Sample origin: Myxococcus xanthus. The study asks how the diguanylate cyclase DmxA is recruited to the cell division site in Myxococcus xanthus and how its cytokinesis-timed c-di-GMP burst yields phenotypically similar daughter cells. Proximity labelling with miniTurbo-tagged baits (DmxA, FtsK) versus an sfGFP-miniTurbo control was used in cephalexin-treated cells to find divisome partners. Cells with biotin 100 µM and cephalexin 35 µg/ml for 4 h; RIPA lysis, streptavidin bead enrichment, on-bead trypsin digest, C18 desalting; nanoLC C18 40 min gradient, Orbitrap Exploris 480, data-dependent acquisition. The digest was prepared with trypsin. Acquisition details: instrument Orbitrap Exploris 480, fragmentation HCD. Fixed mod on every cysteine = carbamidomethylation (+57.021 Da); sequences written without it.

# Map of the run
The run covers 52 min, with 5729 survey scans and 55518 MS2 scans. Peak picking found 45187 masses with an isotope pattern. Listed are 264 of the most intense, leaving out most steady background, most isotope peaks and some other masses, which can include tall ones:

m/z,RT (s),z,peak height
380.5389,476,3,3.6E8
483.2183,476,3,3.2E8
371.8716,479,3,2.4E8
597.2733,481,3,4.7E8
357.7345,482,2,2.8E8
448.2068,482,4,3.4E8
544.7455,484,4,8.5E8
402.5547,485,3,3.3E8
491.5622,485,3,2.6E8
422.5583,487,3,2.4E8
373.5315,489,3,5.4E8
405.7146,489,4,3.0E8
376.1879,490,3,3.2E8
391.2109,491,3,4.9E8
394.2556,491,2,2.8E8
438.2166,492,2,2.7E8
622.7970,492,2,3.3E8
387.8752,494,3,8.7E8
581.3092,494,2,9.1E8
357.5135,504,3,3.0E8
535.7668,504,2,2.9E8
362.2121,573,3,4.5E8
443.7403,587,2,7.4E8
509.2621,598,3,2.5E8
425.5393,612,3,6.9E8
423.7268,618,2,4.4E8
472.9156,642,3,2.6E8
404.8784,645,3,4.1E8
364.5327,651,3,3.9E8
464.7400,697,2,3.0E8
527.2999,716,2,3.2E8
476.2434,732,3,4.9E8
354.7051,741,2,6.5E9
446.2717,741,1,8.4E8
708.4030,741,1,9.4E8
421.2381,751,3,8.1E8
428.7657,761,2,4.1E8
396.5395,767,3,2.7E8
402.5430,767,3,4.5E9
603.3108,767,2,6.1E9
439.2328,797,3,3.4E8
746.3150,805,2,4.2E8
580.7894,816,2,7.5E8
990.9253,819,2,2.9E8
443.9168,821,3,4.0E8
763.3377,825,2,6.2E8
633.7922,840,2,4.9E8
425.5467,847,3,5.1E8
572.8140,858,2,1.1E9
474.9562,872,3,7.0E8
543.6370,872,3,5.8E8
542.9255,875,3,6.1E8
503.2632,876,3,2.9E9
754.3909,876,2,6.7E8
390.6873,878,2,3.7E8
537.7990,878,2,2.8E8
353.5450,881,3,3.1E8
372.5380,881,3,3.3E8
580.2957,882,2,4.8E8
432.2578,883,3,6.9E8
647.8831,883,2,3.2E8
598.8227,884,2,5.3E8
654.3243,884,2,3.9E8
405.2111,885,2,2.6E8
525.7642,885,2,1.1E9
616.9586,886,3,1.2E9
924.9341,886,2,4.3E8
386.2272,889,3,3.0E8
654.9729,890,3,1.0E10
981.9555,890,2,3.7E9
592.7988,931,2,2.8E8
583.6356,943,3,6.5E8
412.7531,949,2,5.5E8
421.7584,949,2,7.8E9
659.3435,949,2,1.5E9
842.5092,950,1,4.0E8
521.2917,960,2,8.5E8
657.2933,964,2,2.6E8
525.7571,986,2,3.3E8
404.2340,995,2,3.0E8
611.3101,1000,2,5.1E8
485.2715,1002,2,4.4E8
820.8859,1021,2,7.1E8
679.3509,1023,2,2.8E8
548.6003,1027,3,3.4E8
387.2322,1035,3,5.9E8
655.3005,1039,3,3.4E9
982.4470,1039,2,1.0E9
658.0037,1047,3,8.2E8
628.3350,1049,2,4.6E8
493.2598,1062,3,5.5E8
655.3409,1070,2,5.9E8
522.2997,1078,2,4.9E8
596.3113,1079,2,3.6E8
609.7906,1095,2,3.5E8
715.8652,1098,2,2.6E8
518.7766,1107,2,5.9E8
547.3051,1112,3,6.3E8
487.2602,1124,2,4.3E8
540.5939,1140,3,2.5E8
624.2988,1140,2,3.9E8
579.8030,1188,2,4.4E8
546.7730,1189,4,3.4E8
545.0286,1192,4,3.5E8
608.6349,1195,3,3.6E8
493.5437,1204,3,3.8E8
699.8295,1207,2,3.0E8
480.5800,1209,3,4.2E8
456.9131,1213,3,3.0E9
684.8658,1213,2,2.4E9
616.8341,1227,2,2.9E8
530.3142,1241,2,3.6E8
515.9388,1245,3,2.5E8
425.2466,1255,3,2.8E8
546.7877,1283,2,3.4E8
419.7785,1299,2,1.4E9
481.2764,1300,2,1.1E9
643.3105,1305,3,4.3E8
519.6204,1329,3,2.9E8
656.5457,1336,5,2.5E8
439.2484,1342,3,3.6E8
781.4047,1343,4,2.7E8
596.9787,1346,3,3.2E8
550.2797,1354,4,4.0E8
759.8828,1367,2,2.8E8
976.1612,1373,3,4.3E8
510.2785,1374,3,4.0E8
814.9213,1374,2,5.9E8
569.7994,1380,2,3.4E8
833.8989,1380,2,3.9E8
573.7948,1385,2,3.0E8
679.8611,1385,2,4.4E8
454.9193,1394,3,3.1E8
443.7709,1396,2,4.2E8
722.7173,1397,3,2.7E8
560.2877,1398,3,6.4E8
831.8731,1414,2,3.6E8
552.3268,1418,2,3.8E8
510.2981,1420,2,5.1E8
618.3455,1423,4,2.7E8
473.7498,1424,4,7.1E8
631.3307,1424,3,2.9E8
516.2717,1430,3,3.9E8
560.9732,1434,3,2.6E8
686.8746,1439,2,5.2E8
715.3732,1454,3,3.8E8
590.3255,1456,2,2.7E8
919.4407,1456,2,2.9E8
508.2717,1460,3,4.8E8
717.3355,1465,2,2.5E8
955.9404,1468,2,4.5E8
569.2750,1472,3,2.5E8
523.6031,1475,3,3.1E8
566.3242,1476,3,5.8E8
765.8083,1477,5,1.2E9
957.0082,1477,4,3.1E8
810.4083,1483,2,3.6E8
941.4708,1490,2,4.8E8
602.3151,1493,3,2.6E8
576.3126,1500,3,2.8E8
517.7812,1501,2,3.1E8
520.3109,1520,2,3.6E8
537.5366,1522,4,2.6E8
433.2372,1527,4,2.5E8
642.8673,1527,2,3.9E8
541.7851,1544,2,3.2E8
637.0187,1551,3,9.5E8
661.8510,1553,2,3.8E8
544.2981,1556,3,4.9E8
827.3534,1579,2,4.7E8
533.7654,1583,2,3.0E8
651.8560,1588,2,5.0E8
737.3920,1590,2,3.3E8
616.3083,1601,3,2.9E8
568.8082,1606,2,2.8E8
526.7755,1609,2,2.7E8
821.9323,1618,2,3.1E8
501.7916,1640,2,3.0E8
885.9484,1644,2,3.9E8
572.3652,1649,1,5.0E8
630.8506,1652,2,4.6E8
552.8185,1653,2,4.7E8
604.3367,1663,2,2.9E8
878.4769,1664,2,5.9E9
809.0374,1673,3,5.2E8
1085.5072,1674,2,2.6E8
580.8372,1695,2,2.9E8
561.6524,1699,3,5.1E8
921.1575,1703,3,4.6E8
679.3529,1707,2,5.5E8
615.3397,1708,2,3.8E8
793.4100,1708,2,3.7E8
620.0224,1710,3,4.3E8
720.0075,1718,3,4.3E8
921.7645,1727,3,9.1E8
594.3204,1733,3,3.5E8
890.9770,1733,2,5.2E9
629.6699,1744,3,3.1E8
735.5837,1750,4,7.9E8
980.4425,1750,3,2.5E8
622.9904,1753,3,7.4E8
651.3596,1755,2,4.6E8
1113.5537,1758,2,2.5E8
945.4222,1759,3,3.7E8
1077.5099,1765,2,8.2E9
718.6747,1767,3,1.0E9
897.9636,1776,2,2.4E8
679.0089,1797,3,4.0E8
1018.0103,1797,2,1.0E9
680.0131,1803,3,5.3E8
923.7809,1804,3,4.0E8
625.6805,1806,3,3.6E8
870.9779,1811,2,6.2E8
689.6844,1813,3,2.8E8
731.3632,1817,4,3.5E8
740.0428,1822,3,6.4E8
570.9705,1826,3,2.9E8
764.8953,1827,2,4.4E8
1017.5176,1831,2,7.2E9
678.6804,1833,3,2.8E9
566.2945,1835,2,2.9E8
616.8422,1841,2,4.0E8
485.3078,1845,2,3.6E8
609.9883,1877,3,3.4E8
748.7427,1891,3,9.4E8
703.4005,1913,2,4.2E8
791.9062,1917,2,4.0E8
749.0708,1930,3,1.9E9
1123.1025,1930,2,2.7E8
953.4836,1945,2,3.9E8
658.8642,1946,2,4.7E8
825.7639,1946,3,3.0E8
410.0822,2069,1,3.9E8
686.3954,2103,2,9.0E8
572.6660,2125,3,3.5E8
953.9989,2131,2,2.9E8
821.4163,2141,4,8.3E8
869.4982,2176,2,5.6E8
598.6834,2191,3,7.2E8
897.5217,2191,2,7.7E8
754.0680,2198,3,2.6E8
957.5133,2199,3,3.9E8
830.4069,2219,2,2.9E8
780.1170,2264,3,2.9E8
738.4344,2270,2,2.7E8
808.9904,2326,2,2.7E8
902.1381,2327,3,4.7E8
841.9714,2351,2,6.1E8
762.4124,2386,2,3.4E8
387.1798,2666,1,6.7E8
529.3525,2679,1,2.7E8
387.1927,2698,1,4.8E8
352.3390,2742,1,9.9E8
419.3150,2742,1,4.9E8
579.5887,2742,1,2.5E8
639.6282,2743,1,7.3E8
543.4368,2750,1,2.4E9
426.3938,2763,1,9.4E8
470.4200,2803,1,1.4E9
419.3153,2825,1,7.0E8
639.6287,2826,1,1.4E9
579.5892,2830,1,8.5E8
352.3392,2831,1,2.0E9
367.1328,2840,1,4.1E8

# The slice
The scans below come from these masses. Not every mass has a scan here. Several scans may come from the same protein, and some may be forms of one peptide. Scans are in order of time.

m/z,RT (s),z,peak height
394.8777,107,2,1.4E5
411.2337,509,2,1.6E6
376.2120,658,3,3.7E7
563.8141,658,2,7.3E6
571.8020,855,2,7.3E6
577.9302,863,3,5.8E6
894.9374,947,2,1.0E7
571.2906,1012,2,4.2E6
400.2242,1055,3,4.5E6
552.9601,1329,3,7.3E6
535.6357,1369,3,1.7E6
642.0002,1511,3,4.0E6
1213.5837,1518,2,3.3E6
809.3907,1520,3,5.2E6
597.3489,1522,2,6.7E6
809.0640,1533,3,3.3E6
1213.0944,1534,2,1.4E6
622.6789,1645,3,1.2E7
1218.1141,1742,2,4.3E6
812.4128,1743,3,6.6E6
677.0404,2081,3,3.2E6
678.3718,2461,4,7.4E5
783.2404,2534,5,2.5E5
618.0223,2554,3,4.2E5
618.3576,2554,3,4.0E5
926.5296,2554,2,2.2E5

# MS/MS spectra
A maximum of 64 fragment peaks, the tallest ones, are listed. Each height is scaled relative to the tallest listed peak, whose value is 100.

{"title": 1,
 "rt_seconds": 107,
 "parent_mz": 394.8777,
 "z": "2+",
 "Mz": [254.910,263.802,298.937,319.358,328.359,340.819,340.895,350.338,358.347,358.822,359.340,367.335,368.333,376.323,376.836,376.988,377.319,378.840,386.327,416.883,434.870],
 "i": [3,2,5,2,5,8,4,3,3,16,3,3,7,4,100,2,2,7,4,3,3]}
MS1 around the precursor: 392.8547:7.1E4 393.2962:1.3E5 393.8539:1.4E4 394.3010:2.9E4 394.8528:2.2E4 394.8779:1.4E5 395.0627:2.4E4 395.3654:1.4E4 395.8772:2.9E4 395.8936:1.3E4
Annotation: no assignments
Peptide: unidentified

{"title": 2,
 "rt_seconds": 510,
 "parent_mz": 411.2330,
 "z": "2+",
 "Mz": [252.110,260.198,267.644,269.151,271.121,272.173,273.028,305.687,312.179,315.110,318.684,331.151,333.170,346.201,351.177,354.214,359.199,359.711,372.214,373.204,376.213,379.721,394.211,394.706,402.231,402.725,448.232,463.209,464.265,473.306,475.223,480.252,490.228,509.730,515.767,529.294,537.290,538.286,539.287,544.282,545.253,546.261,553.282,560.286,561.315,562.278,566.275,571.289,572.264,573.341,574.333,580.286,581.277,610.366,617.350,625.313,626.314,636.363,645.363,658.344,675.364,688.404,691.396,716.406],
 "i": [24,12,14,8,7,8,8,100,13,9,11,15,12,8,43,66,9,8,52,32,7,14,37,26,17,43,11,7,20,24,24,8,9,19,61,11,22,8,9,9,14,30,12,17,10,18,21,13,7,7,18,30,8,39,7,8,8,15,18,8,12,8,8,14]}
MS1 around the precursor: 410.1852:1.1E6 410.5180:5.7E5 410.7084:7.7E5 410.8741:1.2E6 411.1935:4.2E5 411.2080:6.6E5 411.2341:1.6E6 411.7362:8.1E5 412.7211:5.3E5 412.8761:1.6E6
Annotation: {"260.198": "y2 +LK", "473.306": "y4 +NV", "610.366": "y5 +H", "305.687": "y5²⁺", "354.214": "y6²⁺ +P", "463.209": "b4", "562.278": "b5 +V", "675.364": "b6 +L", "331.151": "b3-H2O", "545.253": "b5-NH3", "402.231": "p-H2O²⁺", "402.725": "p-NH3²⁺", "351.177": "internal HNV", "448.232": "internal PHNV", "464.265": "internal HNVL", "561.315": "internal PHNVL"}
Peptide: NPHNVLK (confidence 99%)

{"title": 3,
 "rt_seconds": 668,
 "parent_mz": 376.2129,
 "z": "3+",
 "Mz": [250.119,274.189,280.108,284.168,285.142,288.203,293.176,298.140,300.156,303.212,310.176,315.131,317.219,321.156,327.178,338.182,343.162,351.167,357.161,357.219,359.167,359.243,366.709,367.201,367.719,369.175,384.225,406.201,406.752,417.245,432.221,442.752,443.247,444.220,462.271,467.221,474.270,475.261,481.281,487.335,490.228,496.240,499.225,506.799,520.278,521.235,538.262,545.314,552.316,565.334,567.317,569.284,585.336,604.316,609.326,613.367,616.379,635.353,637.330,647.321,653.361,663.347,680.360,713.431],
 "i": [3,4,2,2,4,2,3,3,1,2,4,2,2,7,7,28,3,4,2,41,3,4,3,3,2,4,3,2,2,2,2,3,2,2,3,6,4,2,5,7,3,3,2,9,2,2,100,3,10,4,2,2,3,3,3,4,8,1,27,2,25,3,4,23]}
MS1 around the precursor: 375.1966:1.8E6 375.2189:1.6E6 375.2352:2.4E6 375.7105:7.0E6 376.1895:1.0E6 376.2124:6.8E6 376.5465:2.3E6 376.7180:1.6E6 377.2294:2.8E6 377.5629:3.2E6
Annotation: {"303.212": "y2 +RK", "487.335": "y4 +AI", "616.379": "y5 +E", "713.431": "y6 +P", "357.219": "y6²⁺", "406.752": "y7²⁺ +V", "315.131": "b3 +ANE", "462.271": "y8-H2O²⁺", "298.140": "internal PEA", "343.162": "internal NEV"}
Peptide: ANEVPEAIRK (confidence 99%)

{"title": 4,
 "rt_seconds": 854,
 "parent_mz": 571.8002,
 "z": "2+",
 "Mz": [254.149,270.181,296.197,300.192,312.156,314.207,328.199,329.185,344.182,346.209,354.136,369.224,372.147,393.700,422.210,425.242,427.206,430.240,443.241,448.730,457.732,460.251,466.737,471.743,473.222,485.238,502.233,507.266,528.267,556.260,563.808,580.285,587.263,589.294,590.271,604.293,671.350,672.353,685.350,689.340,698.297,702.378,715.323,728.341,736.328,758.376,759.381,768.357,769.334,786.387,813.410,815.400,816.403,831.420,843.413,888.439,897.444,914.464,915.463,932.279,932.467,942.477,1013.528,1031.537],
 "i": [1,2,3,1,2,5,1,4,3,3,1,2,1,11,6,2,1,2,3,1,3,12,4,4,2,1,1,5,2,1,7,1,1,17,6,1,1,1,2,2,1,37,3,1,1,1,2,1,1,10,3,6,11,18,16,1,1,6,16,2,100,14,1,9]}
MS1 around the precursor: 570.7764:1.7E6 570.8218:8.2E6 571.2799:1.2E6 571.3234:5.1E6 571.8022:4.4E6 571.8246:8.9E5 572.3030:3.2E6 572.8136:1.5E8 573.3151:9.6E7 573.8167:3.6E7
Annotation: {"430.240": "y4", "590.271": "y5 +C", "689.340": "y6 +V", "786.387": "y7 +P", "393.700": "y7²⁺", "843.413": "y8 +G", "422.210": "y8²⁺", "942.477": "y9 +V", "471.743": "y9²⁺", "300.192": "b3 +TVV"}
Peptide: TVVGPVCTPGR (confidence 99%)
Likely interfering peptide: LLVGSSNTPPR, charge 2, m/z 570.82; its peaks: y3 369.224, y6 671.350, y7 758.376, y8 815.400, y9 914.464

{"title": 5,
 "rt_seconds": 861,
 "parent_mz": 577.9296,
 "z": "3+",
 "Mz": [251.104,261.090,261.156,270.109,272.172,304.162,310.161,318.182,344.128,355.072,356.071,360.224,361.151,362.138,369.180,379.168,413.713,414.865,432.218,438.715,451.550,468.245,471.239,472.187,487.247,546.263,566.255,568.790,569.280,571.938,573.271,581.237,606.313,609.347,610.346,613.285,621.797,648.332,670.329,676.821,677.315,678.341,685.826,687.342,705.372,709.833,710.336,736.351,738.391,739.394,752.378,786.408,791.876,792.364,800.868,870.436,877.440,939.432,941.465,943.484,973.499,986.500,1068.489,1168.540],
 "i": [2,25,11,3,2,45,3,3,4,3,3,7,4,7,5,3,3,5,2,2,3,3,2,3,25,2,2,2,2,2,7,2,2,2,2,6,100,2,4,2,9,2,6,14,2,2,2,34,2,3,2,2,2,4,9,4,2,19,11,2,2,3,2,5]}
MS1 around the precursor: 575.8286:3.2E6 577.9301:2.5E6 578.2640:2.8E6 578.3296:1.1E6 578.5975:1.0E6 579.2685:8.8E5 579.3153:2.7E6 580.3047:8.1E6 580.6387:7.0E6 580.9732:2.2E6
Annotation: no assignments
Peptide: no reliable match

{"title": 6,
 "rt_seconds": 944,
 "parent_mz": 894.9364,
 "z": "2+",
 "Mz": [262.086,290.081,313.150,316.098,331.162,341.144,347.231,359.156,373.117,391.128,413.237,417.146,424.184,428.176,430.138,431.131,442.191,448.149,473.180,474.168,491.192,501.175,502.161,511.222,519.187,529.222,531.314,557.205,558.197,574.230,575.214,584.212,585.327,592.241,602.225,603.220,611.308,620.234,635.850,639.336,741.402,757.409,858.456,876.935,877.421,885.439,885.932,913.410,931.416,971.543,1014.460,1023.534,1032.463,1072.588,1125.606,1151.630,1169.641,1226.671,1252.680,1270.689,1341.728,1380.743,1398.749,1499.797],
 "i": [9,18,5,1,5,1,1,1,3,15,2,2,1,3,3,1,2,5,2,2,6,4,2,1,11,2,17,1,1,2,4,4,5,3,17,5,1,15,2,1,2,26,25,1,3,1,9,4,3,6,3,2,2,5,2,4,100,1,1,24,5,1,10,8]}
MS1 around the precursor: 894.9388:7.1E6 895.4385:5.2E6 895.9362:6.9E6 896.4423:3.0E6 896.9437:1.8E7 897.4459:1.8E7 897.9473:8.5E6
Annotation: {"347.231": "y3 +TVK", "531.314": "y5 +PS", "757.409": "y7 +PE", "858.456": "y8 +T", "971.543": "y9 +I", "1072.588": "y10 +T", "1169.641": "y11 +P", "585.327": "y11²⁺", "1270.689": "y12 +T", "635.850": "y12²⁺", "1341.728": "y13 +A", "1398.749": "y14 +G", "1499.797": "y15 +T", "290.081": "b2 +CE", "391.128": "b3 +T", "448.149": "b4 +G", "519.187": "b5 +A", "620.234": "b6 +T", "931.416": "b9 +PTI", "1032.463": "b10 +T", "1151.630": "y11-H2O", "1252.680": "y12-H2O", "1380.743": "y14-H2O", "741.402": "y15-H2O²⁺", "373.117": "b3-H2O", "430.138": "b4-H2O", "501.175": "b5-H2O", "602.225": "b6-H2O", "913.410": "b9-H2O", "1014.460": "b10-H2O", "262.086": "a2", "491.192": "a5", "592.241": "a6", "885.932": "p-H2O²⁺", "331.162": "internal TGAT", "359.156": "internal ETGA", "413.237": "internal TPTI", "611.308": "internal PEPSTV", "639.336": "internal PTITPE"}
Peptide: CETGATPTITPEPSTVK (confidence 99%)

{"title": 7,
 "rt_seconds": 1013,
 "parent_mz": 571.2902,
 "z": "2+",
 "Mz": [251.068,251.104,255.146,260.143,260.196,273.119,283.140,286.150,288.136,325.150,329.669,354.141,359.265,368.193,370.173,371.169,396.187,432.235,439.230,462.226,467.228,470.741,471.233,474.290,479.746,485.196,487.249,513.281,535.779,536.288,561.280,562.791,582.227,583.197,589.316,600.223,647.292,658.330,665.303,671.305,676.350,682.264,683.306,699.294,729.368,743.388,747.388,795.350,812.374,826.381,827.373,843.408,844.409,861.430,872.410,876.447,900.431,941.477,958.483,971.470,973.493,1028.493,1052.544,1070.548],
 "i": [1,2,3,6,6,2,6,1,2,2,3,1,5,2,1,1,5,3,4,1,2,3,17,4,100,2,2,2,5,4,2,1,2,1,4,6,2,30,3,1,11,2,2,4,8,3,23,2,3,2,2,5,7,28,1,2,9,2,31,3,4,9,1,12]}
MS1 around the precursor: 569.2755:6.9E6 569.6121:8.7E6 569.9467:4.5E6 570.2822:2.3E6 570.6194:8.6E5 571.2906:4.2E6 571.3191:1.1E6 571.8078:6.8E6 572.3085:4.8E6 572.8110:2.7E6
Annotation: {"432.235": "y3 +WAR", "561.280": "y4 +E", "658.330": "y5 +P", "329.669": "y5²⁺", "729.368": "y6 +A", "843.408": "y7 +N", "900.431": "y8 +G", "971.470": "y9 +A", "1028.493": "y10 +G", "826.381": "y7-NH3", "396.187": "b5-NH3", "467.228": "b6-NH3"}
Peptide: LGAGNAPEWAR (confidence 99%)
Likely interfering peptide: ALPNASDDVLK, charge 2, m/z 571.81; its peaks: y2 260.196, y3 359.265, y4 474.290, y5 589.316, y6 676.350, y7 747.388, y8 861.430, y9 958.483

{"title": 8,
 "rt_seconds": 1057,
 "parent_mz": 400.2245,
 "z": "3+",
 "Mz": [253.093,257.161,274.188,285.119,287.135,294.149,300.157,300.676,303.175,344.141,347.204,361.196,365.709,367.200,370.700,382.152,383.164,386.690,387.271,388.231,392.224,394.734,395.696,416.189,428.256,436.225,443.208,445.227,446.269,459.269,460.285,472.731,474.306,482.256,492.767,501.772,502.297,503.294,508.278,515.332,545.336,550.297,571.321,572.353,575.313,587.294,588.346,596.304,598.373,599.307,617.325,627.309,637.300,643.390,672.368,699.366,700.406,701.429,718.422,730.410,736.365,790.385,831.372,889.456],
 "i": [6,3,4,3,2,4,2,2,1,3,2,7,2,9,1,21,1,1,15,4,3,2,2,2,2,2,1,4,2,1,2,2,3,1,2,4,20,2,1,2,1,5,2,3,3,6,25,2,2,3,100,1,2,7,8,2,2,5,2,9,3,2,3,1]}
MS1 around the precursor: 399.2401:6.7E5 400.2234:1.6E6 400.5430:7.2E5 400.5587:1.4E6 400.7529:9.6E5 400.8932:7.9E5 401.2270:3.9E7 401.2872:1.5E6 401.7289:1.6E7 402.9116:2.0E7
Annotation: {"285.119": "y2 +HE", "596.304": "y5 +TIP", "790.385": "y7 +GH", "395.696": "y7²⁺", "889.456": "y8 +V", "445.227": "y8²⁺", "501.772": "y9²⁺ +L", "550.297": "y10²⁺ +P", "367.200": "y10³⁺", "386.690": "y7-H2O²⁺", "436.225": "y8-H2O²⁺", "492.767": "y9-H2O²⁺"}
Peptide: VPLVGHTIPHE (confidence 85%) / anything else (confidence 15%)

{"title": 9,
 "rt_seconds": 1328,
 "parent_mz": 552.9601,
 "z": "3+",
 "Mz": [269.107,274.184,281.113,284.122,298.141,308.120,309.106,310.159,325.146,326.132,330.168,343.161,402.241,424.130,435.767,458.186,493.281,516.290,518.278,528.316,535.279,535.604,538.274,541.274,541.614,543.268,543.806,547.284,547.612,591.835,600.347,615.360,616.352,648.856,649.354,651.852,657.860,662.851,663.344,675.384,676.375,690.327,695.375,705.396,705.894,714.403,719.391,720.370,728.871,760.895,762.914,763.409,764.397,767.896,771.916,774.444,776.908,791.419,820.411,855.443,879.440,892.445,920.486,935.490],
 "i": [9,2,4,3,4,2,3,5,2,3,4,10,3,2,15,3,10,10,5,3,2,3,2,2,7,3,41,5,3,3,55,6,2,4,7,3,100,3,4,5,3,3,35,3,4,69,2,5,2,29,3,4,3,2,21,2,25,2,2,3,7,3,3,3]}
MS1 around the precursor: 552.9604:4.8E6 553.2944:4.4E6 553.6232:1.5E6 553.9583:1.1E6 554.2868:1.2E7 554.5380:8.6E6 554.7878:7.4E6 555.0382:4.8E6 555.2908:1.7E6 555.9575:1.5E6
Annotation: {"516.290": "y4", "615.360": "y5 +V", "435.767": "y7²⁺ +RV", "493.281": "y8²⁺ +D", "543.806": "y9²⁺ +T", "600.347": "y10²⁺ +L", "657.860": "y11²⁺ +D", "714.403": "y12²⁺ +L", "771.916": "y13²⁺ +D", "343.161": "b3 +NDL", "458.186": "b4 +D", "591.835": "y10-NH3²⁺", "648.856": "y11-H2O²⁺", "705.396": "y12-H2O²⁺", "705.894": "y12-NH3²⁺", "762.914": "y13-H2O²⁺", "763.409": "y13-NH3²⁺", "326.132": "b3-NH3", "547.284": "p-NH3³⁺", "330.168": "internal DLT"}
Peptide: NDLDLTDRVVNINR (confidence 99%)

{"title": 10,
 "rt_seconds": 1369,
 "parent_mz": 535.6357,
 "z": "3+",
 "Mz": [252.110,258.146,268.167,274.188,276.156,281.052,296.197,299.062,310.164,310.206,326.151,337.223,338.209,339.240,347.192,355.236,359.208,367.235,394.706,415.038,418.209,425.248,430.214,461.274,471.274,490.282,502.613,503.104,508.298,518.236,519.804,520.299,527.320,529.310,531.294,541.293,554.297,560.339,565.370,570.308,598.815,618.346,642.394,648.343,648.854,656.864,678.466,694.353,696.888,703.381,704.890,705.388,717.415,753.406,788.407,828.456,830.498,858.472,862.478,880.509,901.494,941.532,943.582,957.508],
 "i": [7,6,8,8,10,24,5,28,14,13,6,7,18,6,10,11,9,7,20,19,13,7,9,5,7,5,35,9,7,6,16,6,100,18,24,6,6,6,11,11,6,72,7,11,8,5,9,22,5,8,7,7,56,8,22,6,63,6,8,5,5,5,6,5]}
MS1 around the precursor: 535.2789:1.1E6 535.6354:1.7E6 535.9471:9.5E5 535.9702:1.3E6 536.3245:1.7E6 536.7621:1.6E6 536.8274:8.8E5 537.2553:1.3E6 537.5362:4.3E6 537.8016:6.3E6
Compared with scan 8, this peptide measures about 406.23 Da heavier. Shifted by that mass, divided by the ion's charge: scan 8's y7²⁺ to 598.815 (y11²⁺ here), y8²⁺ to 648.343 (y12²⁺ here), y9²⁺ to 704.890 (y13²⁺ here), y10²⁺ to 753.406 (y14²⁺ here), y10³⁺ to 502.613 (y14³⁺ here).
Annotation: {"425.248": "y4", "554.297": "y5 +E", "788.407": "y7 +PH", "394.706": "y7²⁺", "901.494": "y8 +I", "570.308": "y10²⁺ +HT", "598.815": "y11²⁺ +G", "648.343": "y12²⁺ +V", "704.890": "y13²⁺ +L", "753.406": "y14²⁺ +P", "502.613": "y14³⁺", "705.388": "y13²⁺+i"}
Peptide: VPLVGHTIPHEVLGH (confidence 90%)

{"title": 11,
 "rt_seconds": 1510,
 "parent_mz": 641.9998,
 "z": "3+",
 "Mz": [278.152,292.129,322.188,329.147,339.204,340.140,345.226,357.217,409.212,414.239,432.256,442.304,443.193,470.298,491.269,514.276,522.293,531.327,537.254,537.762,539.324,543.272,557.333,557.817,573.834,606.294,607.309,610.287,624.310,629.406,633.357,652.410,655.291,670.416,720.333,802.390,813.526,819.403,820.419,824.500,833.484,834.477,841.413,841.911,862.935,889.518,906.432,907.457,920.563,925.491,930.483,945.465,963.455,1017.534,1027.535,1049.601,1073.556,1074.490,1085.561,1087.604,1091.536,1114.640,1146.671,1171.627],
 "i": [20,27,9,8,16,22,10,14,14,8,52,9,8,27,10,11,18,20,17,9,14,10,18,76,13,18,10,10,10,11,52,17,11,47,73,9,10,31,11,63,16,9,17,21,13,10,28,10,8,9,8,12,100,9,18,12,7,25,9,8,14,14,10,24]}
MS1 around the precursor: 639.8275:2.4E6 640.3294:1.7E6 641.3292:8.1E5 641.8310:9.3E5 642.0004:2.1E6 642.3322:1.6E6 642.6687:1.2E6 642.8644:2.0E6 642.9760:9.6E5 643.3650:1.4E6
Annotation: {"278.152": "y2 +MK", "491.269": "y4 +NV", "606.294": "y5 +D", "720.333": "y6 +N", "819.403": "y7 +V", "906.432": "y8 +S", "963.455": "y9 +G", "1091.536": "y10 +Q", "357.217": "b3 +DKL", "470.298": "b4 +L", "557.333": "b5 +S", "670.416": "b6 +I", "833.484": "b7 +Y", "802.390": "y7-NH3", "1074.490": "y10-NH3", "537.254": "y10-H2O²⁺", "339.204": "b3-H2O", "539.324": "b5-H2O", "652.410": "b6-H2O", "442.304": "a4", "292.129": "internal YQ", "329.147": "internal VND", "443.193": "internal VNDN"}
Peptide: DKLLSIYQGSVNDNVMK (confidence 99%)

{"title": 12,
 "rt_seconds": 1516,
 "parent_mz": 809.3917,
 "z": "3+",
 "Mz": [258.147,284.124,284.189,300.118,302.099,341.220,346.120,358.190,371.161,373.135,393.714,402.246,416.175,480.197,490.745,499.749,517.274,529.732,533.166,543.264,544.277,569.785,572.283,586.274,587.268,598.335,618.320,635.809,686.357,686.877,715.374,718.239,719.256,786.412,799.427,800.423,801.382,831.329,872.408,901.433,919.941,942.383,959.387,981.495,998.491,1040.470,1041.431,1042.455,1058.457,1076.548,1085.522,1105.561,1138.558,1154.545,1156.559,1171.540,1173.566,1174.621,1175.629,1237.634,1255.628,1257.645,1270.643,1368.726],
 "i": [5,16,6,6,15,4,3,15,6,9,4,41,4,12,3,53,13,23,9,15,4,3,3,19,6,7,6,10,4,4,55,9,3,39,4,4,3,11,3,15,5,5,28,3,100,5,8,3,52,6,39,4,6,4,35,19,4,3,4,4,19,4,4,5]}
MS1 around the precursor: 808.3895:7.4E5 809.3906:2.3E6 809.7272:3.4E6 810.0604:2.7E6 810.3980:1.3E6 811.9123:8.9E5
Annotation: {"402.246": "y4", "517.274": "y5 +N[Deamidated]", "618.320": "y6 +T", "715.374": "y7 +P", "358.190": "y7²⁺", "786.412": "y8 +A", "901.433": "y9 +D", "998.491": "y10 +P", "499.749": "y10²⁺", "1085.522": "y11 +S", "543.264": "y11²⁺", "1156.559": "y12 +A", "1255.628": "y13 +V", "302.099": "b3 +ADD", "373.135": "b4 +A", "533.166": "b5 +C", "718.239": "b7 +GQ", "831.329": "b8 +L", "959.387": "b9 +Q", "1058.457": "b10 +V", "1171.540": "b11 +I", "490.745": "y10-H2O²⁺", "1138.558": "y12-H2O", "1041.431": "b10-NH3", "284.124": "internal PDA", "300.118": "internal SPD", "341.220": "internal LQV", "346.120": "internal CGQ"}
Peptide: ADDACGQLQVIVASPDAPTN[Deamidated]GLGR (confidence 99%)

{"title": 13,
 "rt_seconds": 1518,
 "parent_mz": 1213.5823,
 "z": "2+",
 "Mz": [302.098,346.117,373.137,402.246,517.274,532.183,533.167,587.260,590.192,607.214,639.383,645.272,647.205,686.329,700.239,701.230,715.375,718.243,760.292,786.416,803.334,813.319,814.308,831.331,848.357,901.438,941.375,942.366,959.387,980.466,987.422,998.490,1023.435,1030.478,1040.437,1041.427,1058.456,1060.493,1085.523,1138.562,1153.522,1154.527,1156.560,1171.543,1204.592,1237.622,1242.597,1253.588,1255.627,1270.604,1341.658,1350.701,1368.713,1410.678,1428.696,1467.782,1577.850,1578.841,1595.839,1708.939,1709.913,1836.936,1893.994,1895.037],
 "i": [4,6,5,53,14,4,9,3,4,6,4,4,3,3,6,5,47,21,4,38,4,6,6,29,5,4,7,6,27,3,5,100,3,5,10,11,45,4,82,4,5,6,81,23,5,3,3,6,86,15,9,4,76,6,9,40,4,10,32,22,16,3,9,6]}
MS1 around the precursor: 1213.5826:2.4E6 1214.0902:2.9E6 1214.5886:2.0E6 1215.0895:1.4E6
Same neutral mass as scan 12, in a different charge state and at about the same time. The peaks in common include that scan's y5, y7, y8, y9, y10, y11, y12 and y13.
Annotation: {"402.246": "y4", "517.274": "y5 +N[Deamidated]", "715.375": "y7 +PT", "786.416": "y8 +A", "901.438": "y9 +D", "998.490": "y10 +P", "1085.523": "y11 +S", "1156.560": "y12 +A", "1255.627": "y13 +V", "1368.713": "y14 +I", "1467.782": "y15 +V", "1595.839": "y16 +Q", "1708.939": "y17 +L", "1893.994": "y19 +GQ", "302.098": "b3 +ADD", "373.137": "b4 +A", "533.167": "b5 +C", "590.192": "b6 +G", "718.243": "b7 +Q", "831.331": "b8 +L", "959.387": "b9 +Q", "1058.456": "b10 +V", "1171.543": "b11 +I", "1270.604": "b12 +V", "1341.658": "b13 +A", "1237.622": "y13-H2O", "1350.701": "y14-H2O", "700.239": "b7-H2O", "813.319": "b8-H2O", "814.308": "b8-NH3", "941.375": "b9-H2O", "942.366": "b9-NH3", "1041.427": "b10-NH3", "1153.522": "b11-H2O", "1154.527": "b11-NH3", "1253.588": "b12-NH3", "1410.678": "b14-H2O", "803.334": "a8", "1204.592": "p-H2O²⁺", "346.117": "internal CGQ"}
Peptide: ADDACGQLQVIVASPDAPTN[Deamidated]GLGR (confidence 99%)

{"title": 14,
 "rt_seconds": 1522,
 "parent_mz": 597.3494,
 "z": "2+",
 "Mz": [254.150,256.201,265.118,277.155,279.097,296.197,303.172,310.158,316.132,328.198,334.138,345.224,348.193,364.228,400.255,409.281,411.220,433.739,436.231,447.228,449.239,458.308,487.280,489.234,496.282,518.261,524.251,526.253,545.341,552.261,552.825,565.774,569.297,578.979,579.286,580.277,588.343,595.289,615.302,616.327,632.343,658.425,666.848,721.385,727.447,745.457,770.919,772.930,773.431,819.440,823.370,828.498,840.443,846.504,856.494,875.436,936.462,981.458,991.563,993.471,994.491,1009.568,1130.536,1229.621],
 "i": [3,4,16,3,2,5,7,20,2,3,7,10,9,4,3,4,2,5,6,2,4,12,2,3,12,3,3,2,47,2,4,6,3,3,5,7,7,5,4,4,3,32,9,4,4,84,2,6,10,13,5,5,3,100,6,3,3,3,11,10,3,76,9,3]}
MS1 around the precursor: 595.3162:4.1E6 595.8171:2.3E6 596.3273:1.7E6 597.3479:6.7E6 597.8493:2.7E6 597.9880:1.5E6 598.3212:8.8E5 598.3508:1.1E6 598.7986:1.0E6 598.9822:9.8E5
Annotation: {"345.224": "y3 +VAR", "458.308": "y4 +I", "545.341": "y5 +S", "658.425": "y6 +L", "745.457": "y7 +S", "846.504": "y8 +T", "1009.568": "y9 +Y", "348.193": "b3 +ALY", "449.239": "b4 +T", "328.198": "y3-NH3", "727.447": "y7-H2O", "364.228": "y7-H2O²⁺", "828.498": "y8-H2O", "991.563": "y9-H2O", "496.282": "y9-H2O²⁺", "552.825": "y10-H2O²⁺", "518.261": "b5-H2O", "588.343": "p-H2O²⁺", "265.118": "internal YT", "277.155": "internal LY"}
Peptide: ALYTSLSIVAR (confidence 99%)

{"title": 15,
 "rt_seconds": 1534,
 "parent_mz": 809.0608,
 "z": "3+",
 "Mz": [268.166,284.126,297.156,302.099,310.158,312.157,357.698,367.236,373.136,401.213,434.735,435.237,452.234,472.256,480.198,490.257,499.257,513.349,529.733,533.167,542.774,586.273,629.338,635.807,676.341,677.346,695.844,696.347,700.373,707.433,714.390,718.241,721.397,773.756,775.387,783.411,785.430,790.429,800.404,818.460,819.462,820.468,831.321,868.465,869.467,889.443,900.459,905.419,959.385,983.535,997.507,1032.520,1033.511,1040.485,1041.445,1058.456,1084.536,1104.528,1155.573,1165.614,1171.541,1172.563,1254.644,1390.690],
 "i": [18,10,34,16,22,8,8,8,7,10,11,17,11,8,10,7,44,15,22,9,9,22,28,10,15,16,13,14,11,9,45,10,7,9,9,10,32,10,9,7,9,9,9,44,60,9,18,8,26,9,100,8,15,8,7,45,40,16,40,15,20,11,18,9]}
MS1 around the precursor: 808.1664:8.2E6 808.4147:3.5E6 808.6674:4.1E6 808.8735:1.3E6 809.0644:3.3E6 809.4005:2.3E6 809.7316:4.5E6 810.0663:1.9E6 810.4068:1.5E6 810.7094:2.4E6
Against scan 13, this peptide measures about 0.99 Da lighter. Recurring here: scan 13's b3, b4, b5, b7, b8, b9, b10 and b11. Moved by the same mass: scan 13's y7 to 714.390, y8 to 785.430, y9 to 900.459, y10 to 997.507, y11 to 1084.536.
Annotation: {"714.390": "y7", "357.698": "y7²⁺", "785.430": "y8 +A", "900.459": "y9 +D", "997.507": "y10 +P", "499.257": "y10²⁺", "1084.536": "y11 +S", "542.774": "y11²⁺", "1155.573": "y12 +A", "1254.644": "y13 +V", "302.099": "b3 +ADD", "373.136": "b4 +A", "533.167": "b5 +C", "718.241": "b7 +GQ", "831.321": "b8 +L", "959.385": "b9 +Q", "1058.456": "b10 +V", "1171.541": "b11 +I", "490.257": "y10-H2O²⁺", "284.126": "internal PDA"}
Peptide: ADDACGQLQVIVASPDAPTNGLGR (confidence 99%)

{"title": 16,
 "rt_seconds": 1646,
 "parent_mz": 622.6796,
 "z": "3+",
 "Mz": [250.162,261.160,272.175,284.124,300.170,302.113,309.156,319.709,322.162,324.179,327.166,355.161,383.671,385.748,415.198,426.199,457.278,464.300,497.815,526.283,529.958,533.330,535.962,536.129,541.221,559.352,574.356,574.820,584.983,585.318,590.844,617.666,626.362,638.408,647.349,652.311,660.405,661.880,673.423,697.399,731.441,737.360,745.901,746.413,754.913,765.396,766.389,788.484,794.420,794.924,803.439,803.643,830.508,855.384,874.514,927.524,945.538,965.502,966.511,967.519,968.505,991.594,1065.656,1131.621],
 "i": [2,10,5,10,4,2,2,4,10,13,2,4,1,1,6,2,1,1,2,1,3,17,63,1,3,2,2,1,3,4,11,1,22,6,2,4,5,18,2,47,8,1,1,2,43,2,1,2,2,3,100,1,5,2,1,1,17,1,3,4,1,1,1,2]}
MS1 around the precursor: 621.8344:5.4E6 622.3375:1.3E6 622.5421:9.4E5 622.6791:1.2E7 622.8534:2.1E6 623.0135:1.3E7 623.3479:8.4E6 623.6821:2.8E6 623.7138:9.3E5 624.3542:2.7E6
Annotation: {"638.408": "y5", "319.709": "y5²⁺", "497.815": "y9²⁺", "1065.656": "y10 +A", "533.330": "y10²⁺", "590.844": "y11²⁺ +D", "626.362": "y12²⁺ +A", "661.880": "y13²⁺ +A", "697.399": "y14²⁺ +A", "754.913": "y15²⁺ +D", "803.439": "y16²⁺ +P", "535.962": "y16³⁺", "584.983": "y17³⁺ +F", "261.160": "b2 +LF", "745.901": "y15-H2O²⁺", "794.924": "y16-NH3²⁺", "284.124": "internal PDA", "355.161": "internal PDAA", "426.199": "internal PDAAA", "464.300": "internal PPLR", "541.221": "internal PDAAAD", "585.318": "y17³⁺+i"}
Peptide: LFPDAAADATAALPPLRR (confidence 99%)
Likely interfering peptide: IWDVATGTLIR, charge 2, m/z 622.85; its peaks: b2 300.170, b3 415.198, y6 660.405, y7 731.441, y8 830.508, y9 945.538, y10 1131.621

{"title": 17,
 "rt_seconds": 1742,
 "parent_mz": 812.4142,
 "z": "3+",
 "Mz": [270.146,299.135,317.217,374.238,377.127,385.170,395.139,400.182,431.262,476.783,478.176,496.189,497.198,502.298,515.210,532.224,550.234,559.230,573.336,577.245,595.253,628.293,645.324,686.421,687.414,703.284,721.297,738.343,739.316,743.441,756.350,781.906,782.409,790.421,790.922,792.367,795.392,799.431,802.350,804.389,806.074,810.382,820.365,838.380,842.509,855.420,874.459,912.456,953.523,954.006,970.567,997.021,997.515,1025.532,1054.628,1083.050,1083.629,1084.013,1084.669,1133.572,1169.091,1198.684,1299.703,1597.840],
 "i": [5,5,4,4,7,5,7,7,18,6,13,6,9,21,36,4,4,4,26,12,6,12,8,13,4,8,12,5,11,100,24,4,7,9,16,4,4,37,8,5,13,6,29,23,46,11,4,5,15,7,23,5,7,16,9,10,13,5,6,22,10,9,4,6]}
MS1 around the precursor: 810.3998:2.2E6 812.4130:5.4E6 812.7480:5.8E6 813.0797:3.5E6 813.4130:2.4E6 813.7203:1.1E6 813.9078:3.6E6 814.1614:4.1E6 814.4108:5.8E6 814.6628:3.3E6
Annotation: {"317.217": "y3 +GLK", "374.238": "y4 +G", "431.262": "y5 +G", "502.298": "y6 +A", "573.336": "y7 +A", "686.421": "y8 +L", "743.441": "y9 +G", "842.509": "y10 +V", "970.567": "y11 +Q", "1198.684": "y13 +DL", "1597.840": "y17", "799.431": "y17²⁺", "395.139": "b3 +CSF", "496.189": "b4 +T", "595.253": "b5 +V", "739.316": "b7 +SG", "838.380": "b8 +V", "790.421": "y17-H2O²⁺", "790.922": "y17-NH3²⁺", "377.127": "b3-H2O", "478.176": "b4-H2O", "577.245": "b5-H2O", "721.297": "b7-H2O", "820.365": "b8-H2O", "810.382": "a8", "299.135": "internal PSN", "400.182": "internal PSNT", "515.210": "internal PSNTD", "628.293": "internal PSNTDL"}
Peptide: CSFTVSGVPSNTDLQVGLAAGGGLK (confidence 99%)

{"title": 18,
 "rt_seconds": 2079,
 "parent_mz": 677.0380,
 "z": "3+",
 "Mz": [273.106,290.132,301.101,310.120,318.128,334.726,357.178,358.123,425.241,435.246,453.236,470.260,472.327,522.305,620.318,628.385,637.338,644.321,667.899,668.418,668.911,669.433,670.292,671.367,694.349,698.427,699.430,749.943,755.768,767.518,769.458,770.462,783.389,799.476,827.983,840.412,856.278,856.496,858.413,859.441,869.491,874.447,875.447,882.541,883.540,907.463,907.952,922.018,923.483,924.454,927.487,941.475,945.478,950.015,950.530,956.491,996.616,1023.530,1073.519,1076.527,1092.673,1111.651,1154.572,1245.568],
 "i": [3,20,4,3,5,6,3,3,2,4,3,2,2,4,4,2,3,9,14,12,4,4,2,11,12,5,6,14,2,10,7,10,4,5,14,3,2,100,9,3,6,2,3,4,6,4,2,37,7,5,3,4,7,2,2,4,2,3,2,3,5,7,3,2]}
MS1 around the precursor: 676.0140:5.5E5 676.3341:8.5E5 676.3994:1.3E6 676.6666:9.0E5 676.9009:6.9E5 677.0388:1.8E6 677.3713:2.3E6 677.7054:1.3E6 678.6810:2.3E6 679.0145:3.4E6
Annotation: {"472.327": "y4", "334.726": "y6²⁺ +PV", "767.518": "y7 +V", "882.541": "y8 +D", "1092.673": "y10 +PL", "668.418": "y12²⁺ +SR", "749.943": "y13²⁺ +Y", "799.476": "y14²⁺ +V", "827.983": "y15²⁺ +G", "856.496": "y16²⁺ +G", "922.018": "y17²⁺ +M", "318.128": "b2 +WM", "1245.568": "b11-NH3", "290.132": "a2", "671.367": "p-NH3³⁺", "425.241": "internal PLDV"}
Peptide: WMGGVYSRPLDVPVLLAR (confidence 99%)

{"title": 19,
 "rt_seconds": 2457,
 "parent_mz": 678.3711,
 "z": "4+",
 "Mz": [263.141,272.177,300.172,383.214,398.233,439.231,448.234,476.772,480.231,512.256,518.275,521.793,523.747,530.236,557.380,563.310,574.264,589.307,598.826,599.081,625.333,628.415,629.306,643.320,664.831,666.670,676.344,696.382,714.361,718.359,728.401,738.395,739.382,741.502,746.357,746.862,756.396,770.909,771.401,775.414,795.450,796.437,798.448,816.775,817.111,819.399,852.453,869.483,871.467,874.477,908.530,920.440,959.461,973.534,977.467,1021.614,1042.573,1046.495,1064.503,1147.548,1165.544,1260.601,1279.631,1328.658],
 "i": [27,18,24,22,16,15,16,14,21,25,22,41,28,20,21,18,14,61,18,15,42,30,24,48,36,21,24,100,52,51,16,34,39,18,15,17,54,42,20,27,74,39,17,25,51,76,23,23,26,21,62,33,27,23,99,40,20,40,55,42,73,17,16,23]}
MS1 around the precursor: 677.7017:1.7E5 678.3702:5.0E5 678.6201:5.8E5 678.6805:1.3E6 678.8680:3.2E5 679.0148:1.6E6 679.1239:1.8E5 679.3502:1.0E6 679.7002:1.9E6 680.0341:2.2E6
Annotation: {"383.214": "y3 +HAR", "512.256": "y4 +E", "625.333": "y5 +L", "696.382": "y6 +A", "795.450": "y7 +V", "398.233": "y7²⁺", "908.530": "y8 +L", "1021.614": "y9 +L", "816.775": "y22³⁺", "263.141": "b2 +VY", "817.111": "y22³⁺+i"}
Peptide: VYGPSLYRPELEDAVLLVALEHAR (confidence 90%)
Likely interfering peptide: INTQWLLTSGTTEANAWK, charge 3, m/z 678.68; its peaks: y4 518.275, y5 589.307, b5 643.320, y7 819.399, b7 869.483, y8 920.440, y9 977.467, y10 1064.503, y11 1165.544

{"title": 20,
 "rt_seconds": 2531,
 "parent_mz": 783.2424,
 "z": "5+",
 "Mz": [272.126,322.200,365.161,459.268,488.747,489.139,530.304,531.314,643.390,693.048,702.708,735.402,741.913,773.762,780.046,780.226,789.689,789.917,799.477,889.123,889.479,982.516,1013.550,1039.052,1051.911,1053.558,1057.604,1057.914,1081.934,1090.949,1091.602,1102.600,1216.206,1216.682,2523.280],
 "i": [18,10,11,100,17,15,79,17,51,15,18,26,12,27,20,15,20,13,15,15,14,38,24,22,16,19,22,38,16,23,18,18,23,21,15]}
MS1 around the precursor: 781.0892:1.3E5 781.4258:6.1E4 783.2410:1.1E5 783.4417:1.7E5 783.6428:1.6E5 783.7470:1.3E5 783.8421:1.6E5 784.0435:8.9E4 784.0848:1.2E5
Annotation: {"459.268": "y5", "530.304": "y6 +A", "643.390": "y7 +I", "322.200": "y7²⁺", "799.477": "y9 +GV", "741.913": "y16²⁺", "1102.600": "b21²⁺", "735.402": "b21³⁺"}
Peptide: VPLVGHTIPHEVLGHFGAGWVLLKPATQGTGVIAGGAVR (confidence 60%) / anything else (confidence 40%)

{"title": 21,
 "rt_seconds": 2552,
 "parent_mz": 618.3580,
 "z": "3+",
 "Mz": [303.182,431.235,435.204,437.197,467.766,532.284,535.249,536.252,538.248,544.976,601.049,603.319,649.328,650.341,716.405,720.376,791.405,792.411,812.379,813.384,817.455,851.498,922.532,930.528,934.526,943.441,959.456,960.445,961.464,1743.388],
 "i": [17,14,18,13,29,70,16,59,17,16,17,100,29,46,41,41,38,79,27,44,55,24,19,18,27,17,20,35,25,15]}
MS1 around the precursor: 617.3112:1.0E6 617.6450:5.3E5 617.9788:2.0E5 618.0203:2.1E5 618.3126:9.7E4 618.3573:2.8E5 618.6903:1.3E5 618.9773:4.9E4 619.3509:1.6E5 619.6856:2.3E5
Annotation: {"303.182": "y3 +AGR", "431.235": "y4 +Q", "532.284": "y5 +T", "603.319": "y6 +A", "716.405": "y7 +L", "817.455": "y8 +T", "930.528": "y9 +L", "922.532": "b9"}
Peptide: LAPVLADLELTLATQAGR via the M+1 peak (confidence 90%)

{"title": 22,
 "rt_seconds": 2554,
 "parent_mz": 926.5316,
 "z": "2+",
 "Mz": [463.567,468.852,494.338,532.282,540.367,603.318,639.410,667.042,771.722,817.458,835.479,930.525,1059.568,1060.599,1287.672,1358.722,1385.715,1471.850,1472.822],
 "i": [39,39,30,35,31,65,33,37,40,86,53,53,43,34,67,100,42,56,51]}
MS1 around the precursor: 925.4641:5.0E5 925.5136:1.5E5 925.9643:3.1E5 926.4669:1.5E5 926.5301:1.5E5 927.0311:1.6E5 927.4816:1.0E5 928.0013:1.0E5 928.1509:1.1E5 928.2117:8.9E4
Annotation: {"532.282": "y5", "603.318": "y6 +A", "817.458": "y8 +TL", "930.525": "y9 +L", "1059.568": "y10 +E", "1287.672": "y12 +DL", "1358.722": "y13 +A", "494.338": "b5"}
Peptide: LAPVLADLELTLATQAGR (confidence 90%)

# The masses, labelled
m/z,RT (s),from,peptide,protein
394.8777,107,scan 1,unlabelled,-
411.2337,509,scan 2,NPHNVLK,rpsE
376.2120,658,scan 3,ANEVPEAIRK,rpsE
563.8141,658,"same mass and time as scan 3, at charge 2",ANEVPEAIRK,rpsE
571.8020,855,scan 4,TVVGPVCTPGR,Nucleotidyltransferase family protein (Q1DDG5)
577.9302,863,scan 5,unlabelled,-
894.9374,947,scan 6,CETGATPTITPEPSTVK,Uncharacterized protein (Q1CW98)
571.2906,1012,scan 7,LGAGNAPEWAR,Nucleotidyltransferase family protein (Q1DDG5)
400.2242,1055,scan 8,VPLVGHTIPHE,rpsE
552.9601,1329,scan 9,NDLDLTDRVVNINR,rpsE
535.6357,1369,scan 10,VPLVGHTIPHEVLGH,rpsE
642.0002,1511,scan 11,DKLLSIYQGSVNDNVMK,Nucleotidyltransferase family protein (Q1DDG5)
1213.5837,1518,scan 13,ADDACGQLQVIVASPDAPTN[Deamidated]GLGR,Uncharacterized protein (Q1CW98)
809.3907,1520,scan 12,ADDACGQLQVIVASPDAPTN[Deamidated]GLGR,Uncharacterized protein (Q1CW98)
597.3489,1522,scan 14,ALYTSLSIVAR,Nucleotidyltransferase family protein (Q1DDG5)
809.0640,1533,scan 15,ADDACGQLQVIVASPDAPTNGLGR,Uncharacterized protein (Q1CW98)
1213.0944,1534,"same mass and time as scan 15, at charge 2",ADDACGQLQVIVASPDAPTNGLGR,Uncharacterized protein (Q1CW98)
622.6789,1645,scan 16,LFPDAAADATAALPPLRR,Nucleotidyltransferase family protein (Q1DDG5)
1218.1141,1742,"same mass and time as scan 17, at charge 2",CSFTVSGVPSNTDLQVGLAAGGGLK,Uncharacterized protein (Q1CW98)
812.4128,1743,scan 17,CSFTVSGVPSNTDLQVGLAAGGGLK,Uncharacterized protein (Q1CW98)
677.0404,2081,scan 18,WMGGVYSRPLDVPVLLAR,Nucleotidyltransferase family protein (Q1DDG5)
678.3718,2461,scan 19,VYGPSLYRPELEDAVLLVALEHAR,Nucleotidyltransferase family protein (Q1DDG5)
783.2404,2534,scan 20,VPLVGHTIPHEVLGHFGAGWVLLKPATQGTGVIAGGAVR (uncertain),"rpsE, if the peptide is right"
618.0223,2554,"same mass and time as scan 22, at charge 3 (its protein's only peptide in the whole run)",LAPVLADLELTLATQAGR,xseA (rests on one peptide)
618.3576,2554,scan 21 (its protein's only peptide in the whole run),LAPVLADLELTLATQAGR via the M+1 peak,xseA (rests on one peptide)
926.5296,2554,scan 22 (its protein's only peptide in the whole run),LAPVLADLELTLATQAGR,xseA (rests on one peptide)

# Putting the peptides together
- Scans 2, 3, 8, 9 and 10: 5 peptides of Small ribosomal subunit protein uS5 (rpsE, Q1D758). These scans cover residues 8-21, 54-63, 75-89 and 133-139 of its 173 residues. Scan 20 may belong here too.
- Scans 4, 7, 11, 14, 16, 18 and 19: 7 peptides of Nucleotidyltransferase family protein (MXAN_1047, Q1DDG5). These scans cover residues 79-106, 216-239, 261-278, 287-315 and 324-334 of its 351 residues.
- Scans 6, 12, 13, 15 and 17: 3 peptides of Uncharacterized protein (MXAN_7212, Q1CW98). These scans cover residues 56-79 and 90-131 of its 148 residues.